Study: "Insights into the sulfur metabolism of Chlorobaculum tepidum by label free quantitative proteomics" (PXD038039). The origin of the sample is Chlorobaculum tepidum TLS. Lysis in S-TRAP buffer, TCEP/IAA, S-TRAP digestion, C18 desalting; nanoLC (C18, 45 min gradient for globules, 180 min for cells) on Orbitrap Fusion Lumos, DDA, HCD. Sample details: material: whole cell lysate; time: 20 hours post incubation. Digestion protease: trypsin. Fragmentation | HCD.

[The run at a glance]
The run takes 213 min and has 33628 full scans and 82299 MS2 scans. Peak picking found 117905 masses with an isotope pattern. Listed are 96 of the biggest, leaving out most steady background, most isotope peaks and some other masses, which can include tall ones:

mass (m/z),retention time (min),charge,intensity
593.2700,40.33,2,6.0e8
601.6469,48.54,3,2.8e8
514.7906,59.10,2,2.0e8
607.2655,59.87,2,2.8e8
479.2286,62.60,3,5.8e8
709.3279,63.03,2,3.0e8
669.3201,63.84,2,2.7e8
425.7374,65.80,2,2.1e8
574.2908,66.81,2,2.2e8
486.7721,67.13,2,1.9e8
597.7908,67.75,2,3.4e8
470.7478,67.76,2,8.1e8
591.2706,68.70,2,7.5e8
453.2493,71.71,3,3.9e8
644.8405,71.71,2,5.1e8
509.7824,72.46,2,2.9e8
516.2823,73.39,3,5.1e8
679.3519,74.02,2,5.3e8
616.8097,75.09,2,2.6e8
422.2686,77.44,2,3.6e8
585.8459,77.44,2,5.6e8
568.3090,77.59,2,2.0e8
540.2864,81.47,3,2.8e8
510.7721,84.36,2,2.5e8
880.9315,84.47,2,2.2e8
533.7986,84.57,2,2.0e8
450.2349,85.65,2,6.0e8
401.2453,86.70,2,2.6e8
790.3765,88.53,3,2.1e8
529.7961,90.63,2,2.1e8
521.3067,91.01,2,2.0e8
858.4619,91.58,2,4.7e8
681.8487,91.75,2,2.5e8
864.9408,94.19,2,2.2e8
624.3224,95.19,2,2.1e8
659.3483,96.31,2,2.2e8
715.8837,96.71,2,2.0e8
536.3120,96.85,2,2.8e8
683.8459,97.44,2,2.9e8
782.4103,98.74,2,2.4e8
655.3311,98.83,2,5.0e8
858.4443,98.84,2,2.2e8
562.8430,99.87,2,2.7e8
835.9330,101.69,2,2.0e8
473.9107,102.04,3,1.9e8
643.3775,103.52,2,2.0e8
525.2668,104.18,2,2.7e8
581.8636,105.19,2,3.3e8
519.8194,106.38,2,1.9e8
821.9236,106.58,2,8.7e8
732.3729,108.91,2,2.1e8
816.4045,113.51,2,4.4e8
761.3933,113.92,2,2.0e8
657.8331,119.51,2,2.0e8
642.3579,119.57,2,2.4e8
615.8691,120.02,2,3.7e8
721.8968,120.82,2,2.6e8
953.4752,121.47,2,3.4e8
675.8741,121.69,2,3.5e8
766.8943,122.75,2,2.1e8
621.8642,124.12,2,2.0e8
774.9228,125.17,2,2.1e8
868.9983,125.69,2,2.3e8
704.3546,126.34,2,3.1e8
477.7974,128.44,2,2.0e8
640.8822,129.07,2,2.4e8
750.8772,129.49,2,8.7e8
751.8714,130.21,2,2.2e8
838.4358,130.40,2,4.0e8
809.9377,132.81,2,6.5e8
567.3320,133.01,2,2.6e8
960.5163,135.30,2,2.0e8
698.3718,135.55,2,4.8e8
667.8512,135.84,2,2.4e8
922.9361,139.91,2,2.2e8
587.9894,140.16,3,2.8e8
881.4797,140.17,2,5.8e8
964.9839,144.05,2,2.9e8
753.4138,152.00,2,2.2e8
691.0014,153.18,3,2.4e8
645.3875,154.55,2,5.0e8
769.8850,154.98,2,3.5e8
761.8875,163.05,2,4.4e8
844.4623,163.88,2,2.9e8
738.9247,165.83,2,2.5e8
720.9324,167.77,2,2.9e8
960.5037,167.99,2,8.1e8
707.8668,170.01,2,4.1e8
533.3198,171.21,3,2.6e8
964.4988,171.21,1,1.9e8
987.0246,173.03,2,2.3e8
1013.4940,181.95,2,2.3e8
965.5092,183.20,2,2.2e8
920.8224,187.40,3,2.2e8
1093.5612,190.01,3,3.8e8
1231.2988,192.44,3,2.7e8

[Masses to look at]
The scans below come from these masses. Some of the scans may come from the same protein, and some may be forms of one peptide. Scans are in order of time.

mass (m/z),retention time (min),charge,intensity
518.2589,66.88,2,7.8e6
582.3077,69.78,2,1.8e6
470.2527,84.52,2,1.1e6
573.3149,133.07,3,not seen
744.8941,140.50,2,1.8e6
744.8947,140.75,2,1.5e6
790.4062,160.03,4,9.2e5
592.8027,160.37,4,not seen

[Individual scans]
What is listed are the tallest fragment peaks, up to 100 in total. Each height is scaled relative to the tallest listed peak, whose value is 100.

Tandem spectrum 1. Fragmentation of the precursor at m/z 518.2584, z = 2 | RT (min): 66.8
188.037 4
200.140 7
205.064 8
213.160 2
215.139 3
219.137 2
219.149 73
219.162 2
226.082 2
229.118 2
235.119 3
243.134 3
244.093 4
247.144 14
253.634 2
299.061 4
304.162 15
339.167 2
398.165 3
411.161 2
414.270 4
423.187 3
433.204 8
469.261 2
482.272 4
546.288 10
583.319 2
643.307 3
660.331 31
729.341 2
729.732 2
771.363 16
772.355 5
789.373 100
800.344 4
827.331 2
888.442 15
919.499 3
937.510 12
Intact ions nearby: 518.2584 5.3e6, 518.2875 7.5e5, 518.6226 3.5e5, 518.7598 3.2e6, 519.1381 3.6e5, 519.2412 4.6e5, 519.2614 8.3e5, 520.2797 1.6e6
Ranked matches:
#1 FVENLEER, almost certain, 99%
Peak annotations:
m/z 215.139: internal-LE-CO
m/z 219.149: a2+
m/z 226.082: internal-EN-H2O
m/z 229.118: internal-VE
m/z 243.134: internal-LE
m/z 244.093: internal-EN
m/z 247.144: b2+
m/z 304.162: y2+
m/z 433.204: y3+
m/z 546.288: y4+
m/z 643.307: y5-NH3+
m/z 660.331: y5+
m/z 771.363: y6-H2O+
m/z 789.373: y6+
m/z 888.442: y7+

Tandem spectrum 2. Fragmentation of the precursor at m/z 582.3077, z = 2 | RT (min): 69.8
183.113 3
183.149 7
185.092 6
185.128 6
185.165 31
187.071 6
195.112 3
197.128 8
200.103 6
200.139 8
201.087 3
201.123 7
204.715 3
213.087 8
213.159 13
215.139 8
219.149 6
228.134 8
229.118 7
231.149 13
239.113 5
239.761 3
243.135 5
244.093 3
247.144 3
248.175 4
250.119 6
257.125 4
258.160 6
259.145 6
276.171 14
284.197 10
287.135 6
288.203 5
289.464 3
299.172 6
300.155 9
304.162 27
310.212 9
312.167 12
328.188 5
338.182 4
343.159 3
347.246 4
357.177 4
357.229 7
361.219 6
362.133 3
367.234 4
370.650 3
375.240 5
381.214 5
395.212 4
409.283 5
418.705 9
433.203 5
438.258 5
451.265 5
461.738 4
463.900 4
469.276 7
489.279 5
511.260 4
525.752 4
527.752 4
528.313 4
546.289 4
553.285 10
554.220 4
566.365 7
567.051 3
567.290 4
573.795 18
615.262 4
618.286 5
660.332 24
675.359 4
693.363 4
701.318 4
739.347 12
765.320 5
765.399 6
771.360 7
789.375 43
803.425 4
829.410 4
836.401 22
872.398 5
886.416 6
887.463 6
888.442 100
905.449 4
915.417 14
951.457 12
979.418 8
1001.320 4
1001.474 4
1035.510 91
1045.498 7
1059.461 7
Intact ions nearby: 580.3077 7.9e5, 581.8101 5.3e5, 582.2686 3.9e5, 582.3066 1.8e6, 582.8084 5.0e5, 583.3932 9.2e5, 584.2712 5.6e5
Compared with scan 1, the neutral mass is about 128.10 Da heavier. The peaks in common include scan 1's y2+, y3+, y4+, y5+, y6+ and y7+. Shifted by that mass: that scan's b2+ to 375.240 (b3+ here).
Ranked matches:
#1 KFVENLEER, almost certain, 99%
Peak annotations:
m/z 200.139: internal-NL-CO
m/z 201.123: internal-VE-CO
m/z 215.139: internal-LE-CO
m/z 219.149: internal-FV-CO
m/z 228.134: internal-NL
m/z 229.118: internal-VE
m/z 243.135: internal-LE
m/z 244.093: internal-EN
m/z 247.144: internal-FV
m/z 248.175: a2+
m/z 258.160: b2-H2O+
m/z 259.145: b2-NH3+
m/z 276.171: b2+
m/z 287.135: y2-NH3+
m/z 304.162: y2+
m/z 343.159: internal-VEN
m/z 347.246: a3+
m/z 357.177: internal-ENL
m/z 357.229: b3-H2O+
m/z 375.240: b3+
m/z 433.203: y3+
m/z 546.289: y4+
m/z 573.795: prec-NH3++
m/z 660.332: y5+
m/z 771.360: y6-H2O+
m/z 789.375: y6+
m/z 888.442: y7+
m/z 1035.510: y8+

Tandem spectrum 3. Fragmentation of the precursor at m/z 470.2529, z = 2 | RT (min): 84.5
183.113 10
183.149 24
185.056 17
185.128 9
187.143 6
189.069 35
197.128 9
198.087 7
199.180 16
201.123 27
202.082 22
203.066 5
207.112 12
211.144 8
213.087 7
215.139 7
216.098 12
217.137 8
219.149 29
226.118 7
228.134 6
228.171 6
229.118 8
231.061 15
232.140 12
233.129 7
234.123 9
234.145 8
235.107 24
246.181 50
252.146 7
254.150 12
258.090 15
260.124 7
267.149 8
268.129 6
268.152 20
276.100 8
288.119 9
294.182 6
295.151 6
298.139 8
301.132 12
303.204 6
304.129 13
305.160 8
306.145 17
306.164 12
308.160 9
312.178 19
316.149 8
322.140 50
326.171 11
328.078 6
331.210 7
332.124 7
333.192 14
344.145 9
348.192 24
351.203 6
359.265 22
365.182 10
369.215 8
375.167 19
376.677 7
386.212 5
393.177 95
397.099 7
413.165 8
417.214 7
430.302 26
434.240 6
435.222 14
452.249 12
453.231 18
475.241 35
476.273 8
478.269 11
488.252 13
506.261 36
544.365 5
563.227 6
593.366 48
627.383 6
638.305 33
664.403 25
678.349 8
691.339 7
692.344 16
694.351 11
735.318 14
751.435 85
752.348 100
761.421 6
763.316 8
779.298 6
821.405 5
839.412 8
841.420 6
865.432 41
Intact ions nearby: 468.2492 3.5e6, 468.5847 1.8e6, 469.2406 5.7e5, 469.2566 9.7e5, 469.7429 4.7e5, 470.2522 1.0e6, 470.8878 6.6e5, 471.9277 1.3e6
Ranked matches:
#1 GMSAYAIVK, almost certain, 99%
Peak annotations:
m/z 189.069: b2+
m/z 228.171: y2-H2O+
m/z 246.181: y2+
m/z 258.090: b3-H2O+
m/z 276.100: b3+
m/z 304.129: internal-SAY-H2O
m/z 306.145: internal-AYA
m/z 322.140: internal-SAY
m/z 348.192: internal-YAI
m/z 359.265: y3+
m/z 393.177: internal-SAYA
m/z 430.302: y4+
m/z 563.227: b6-H2O+
m/z 593.366: y5+
m/z 664.403: y6+
m/z 751.435: y7+

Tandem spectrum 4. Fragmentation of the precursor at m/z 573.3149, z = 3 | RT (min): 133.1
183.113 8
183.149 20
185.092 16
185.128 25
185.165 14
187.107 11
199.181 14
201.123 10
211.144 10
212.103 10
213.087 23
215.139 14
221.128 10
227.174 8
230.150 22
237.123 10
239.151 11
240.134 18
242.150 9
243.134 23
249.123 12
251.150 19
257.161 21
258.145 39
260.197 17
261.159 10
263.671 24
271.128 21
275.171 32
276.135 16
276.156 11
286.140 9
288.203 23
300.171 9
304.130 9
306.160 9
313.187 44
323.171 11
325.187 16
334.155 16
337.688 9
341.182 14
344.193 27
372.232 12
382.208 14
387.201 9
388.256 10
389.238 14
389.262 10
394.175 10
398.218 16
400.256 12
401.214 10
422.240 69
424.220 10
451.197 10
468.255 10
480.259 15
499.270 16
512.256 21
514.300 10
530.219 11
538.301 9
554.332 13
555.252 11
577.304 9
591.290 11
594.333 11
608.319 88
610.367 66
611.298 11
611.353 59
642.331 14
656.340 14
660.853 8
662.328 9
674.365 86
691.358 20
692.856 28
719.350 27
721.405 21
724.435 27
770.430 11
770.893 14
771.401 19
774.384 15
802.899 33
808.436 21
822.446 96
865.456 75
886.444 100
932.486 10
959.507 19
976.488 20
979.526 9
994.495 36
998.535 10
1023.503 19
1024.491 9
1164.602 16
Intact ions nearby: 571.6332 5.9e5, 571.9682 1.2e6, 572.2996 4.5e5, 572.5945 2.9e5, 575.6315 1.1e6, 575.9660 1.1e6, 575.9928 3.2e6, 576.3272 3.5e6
Ranked matches:
#1 TKNPIGIEGSIWFQK, almost certain, 99%
Peak annotations:
m/z 221.128: b4++
m/z 230.150: b2+
m/z 257.161: y2-H2O+
m/z 258.145: y2-NH3+
m/z 275.171: y2+
m/z 325.187: internal-NPI
m/z 344.193: b3+
m/z 382.208: internal-NPIG
m/z 387.201: internal-SIW
m/z 422.240: y3+
m/z 424.220: b4-NH3+
m/z 499.270: b10++
m/z 554.332: b5+
m/z 591.290: y4-NH3+
m/z 608.319: y4+
m/z 611.353: b6+
m/z 721.405: y5+
m/z 724.435: b7+
m/z 808.436: y6+
m/z 865.456: y7+
m/z 976.488: y8-H2O+
m/z 979.526: b10-H2O+
m/z 994.495: y8+
m/z 1164.602: y10+

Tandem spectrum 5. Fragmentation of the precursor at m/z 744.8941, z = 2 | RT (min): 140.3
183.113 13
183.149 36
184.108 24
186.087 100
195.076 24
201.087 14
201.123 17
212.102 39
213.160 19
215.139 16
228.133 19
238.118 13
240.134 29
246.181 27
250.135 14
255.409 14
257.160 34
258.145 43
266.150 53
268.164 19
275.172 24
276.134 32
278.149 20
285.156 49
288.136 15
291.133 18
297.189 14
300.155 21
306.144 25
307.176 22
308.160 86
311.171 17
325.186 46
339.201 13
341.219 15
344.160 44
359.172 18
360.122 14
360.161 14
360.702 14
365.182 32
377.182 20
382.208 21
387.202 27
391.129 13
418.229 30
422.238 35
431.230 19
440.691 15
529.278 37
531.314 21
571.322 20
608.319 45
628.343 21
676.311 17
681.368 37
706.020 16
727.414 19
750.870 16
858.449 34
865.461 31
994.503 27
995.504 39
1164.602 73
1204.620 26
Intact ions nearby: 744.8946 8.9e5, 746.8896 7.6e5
Relative to scan 4, this peptide measures about 229.15 Da lighter. Shared peaks include scan 4's y2+, y3+, y4+, y7+, y8+ and y10+. Moved by the same mass: scan 4's b5+ to 325.186 (b3+ here), b6+ to 382.208 (b4+ here).
Ranked matches:
#1 NPIGIEGSIWFQK, almost certain, 99%
Peak annotations:
m/z 184.108: a2+
m/z 195.076: b2-NH3+
m/z 212.102: b2+
m/z 257.160: y2-H2O+
m/z 258.145: y2-NH3+
m/z 268.164: internal-PIG
m/z 275.172: y2+
m/z 297.189: a3+
m/z 300.155: internal-GIE
m/z 307.176: b3-H2O+
m/z 308.160: b3-NH3+
m/z 325.186: b3+
m/z 365.182: b4-NH3+
m/z 382.208: b4+
m/z 387.202: internal-SIW
m/z 422.238: y3+
m/z 608.319: y4+
m/z 865.461: y7+
m/z 994.503: y8+
m/z 1164.602: y10+
Likely interfering peptide: ANVAEVM(ox)NIIGDVK, charge 2, m/z 744.89; its peaks: b2+ 186.087, y2+ 246.181, b3+ 285.156, y4+ 418.229, y5+ 531.314, y11+ 1204.620

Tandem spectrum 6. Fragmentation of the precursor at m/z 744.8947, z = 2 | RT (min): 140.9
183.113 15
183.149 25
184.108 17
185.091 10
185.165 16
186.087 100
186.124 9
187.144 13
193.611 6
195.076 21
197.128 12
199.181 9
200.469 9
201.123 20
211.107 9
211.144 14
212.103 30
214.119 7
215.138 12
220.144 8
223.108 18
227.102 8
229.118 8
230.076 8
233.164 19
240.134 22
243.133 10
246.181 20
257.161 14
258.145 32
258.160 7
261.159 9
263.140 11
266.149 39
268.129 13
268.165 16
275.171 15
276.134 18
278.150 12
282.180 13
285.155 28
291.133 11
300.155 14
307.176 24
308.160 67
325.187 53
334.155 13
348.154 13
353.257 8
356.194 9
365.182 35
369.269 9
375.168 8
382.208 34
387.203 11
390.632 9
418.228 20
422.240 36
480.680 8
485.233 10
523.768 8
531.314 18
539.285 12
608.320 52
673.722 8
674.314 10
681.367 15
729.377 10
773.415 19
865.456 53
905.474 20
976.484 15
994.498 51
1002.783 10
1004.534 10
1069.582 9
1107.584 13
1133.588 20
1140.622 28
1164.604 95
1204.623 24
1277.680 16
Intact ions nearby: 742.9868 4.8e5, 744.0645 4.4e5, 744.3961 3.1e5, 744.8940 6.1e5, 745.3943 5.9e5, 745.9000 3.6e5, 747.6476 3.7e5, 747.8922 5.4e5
Same precursor as scan 5. Recurring here: scan 5's b3+, b4+, y2+, y3+, y4+, y7+, y8+ and y10+.
Ranked matches:
#1 NPIGIEGSIWFQK, almost certain, 99%
Peak annotations:
m/z 183.113: internal-SI-H2O
m/z 183.149: internal-PI-CO
m/z 184.108: a2+
m/z 195.076: b2-NH3+
m/z 201.123: internal-SI
m/z 211.144: internal-PI
m/z 212.103: b2+
m/z 215.138: internal-IE-CO
m/z 243.133: internal-IE
m/z 257.161: y2-H2O+
m/z 258.145: y2-NH3+
m/z 268.165: internal-PIG
m/z 275.171: y2+
m/z 276.134: internal-FQ
m/z 300.155: internal-GIE
m/z 307.176: b3-H2O+
m/z 308.160: b3-NH3+
m/z 325.187: b3+
m/z 334.155: internal-WF
m/z 365.182: b4-NH3+
m/z 382.208: b4+
m/z 387.203: internal-SIW
m/z 422.240: y3+
m/z 608.320: y4+
m/z 865.456: y7+
m/z 976.484: y8-H2O+
m/z 994.498: y8+
m/z 1107.584: y9+
m/z 1164.604: y10+
m/z 1277.680: y11+

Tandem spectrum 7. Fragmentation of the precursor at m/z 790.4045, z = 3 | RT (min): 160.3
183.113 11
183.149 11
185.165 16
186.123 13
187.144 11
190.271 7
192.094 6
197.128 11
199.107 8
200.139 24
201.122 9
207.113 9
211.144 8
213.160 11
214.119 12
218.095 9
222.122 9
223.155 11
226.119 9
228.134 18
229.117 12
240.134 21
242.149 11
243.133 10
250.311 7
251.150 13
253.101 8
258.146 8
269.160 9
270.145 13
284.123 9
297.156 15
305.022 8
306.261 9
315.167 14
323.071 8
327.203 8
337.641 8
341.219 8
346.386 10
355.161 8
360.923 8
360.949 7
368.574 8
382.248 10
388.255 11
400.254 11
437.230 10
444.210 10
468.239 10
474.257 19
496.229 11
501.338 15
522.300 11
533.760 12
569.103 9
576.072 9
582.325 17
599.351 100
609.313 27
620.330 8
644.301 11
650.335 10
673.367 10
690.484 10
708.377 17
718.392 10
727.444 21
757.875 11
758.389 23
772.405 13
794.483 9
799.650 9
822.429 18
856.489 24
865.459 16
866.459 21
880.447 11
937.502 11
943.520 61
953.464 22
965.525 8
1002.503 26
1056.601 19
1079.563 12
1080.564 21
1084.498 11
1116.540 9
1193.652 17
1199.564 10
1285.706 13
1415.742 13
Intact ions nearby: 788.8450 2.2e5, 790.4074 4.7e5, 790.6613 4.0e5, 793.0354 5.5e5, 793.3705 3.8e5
Ranked matches:
#1 TAWHLVNMMNNLSEKPLVDR as its M+1 isotope, almost certain, 99%
Peak annotations:
m/z 297.156: internal-NLS-H2O
m/z 315.167: internal-NLS
m/z 327.203: internal-LVN
m/z 437.230: internal-WHL
m/z 444.210: internal-NLSE
m/z 496.229: b4+
m/z 582.325: y5-NH3+
m/z 599.351: y5+
m/z 609.313: b5+
m/z 708.377: b6+
m/z 727.444: y6+
m/z 822.429: b7+
m/z 856.489: y7+
m/z 880.447: y15++
m/z 943.520: y8+
m/z 953.464: b8+
m/z 1056.601: y9+
m/z 1084.498: b9+
m/z 1415.742: y12+

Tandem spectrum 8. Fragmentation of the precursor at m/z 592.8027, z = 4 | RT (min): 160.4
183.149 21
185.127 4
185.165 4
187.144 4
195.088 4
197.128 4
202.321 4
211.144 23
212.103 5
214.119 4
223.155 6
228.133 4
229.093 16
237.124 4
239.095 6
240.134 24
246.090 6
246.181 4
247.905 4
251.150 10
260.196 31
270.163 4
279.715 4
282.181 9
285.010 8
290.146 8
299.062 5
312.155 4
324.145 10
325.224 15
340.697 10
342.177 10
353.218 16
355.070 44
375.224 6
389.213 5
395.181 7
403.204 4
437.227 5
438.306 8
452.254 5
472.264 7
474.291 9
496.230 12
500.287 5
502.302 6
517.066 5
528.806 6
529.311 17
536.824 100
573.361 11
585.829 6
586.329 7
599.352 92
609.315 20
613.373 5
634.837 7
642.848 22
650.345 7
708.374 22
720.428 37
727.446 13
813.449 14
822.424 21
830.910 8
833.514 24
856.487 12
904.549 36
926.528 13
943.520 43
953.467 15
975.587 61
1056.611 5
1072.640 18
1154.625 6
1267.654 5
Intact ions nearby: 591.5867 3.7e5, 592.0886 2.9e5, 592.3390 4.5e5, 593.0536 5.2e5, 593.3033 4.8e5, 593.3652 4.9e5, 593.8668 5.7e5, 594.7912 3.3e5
Ranked matches:
#1 TAWHLVNMMNNLSEKPLVDR, almost certain, 99%
Peak annotations:
m/z 290.146: y2+
m/z 342.177: internal-NNL
m/z 389.213: y3+
m/z 395.181: internal-AWH
m/z 403.204: b7-NH3++
m/z 437.227: internal-WHL
m/z 438.306: internal-KPLV
m/z 472.264: y8++
m/z 496.230: b4+
m/z 502.302: y4+
m/z 528.806: y9++
m/z 585.829: y10++
m/z 586.329: y10++ M+1
m/z 599.352: y5+
m/z 609.315: b5+
m/z 642.848: y11++
m/z 727.446: y6+
m/z 822.424: b7+
m/z 830.910: y14++
m/z 856.487: y7+
m/z 943.520: y8+
m/z 953.467: b8+
m/z 1056.611: y9+
m/z 1267.654: y11-NH3+
Likely interfering peptide: LPAALFVVDIK, charge 2, m/z 593.37; its peaks: b2+ 211.144, y2+ 260.196, b3+ 282.181, b4+ 353.218, y3+ 375.224, y4+ 474.291, y5+ 573.361, b6+ 613.373, y6+ 720.428, y7+ 833.514, y8+ 904.549, y9+ 975.587, y10+ 1072.640

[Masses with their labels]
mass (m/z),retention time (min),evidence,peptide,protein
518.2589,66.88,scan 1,FVENLEER,modE
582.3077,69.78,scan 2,KFVENLEER,modE
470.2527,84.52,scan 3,GMSAYAIVK,modE
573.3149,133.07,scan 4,TKNPIGIEGSIWFQK,modE
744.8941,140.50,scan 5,NPIGIEGSIWFQK,modE
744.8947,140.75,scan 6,NPIGIEGSIWFQK,modE
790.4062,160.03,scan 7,TAWHLVNMMNNLSEKPLVDR as its M+1 isotope,modE
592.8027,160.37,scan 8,TAWHLVNMMNNLSEKPLVDR,modE

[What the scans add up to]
- Scans 1, 2, 3, 4, 5, 6, 7 and 8: 6 peptides of Molybdenum transport protein ModE (modE, Q8KC82). These scans cover residues 4-18, 54-73, 105-113 and 180-188 of its 269 residues.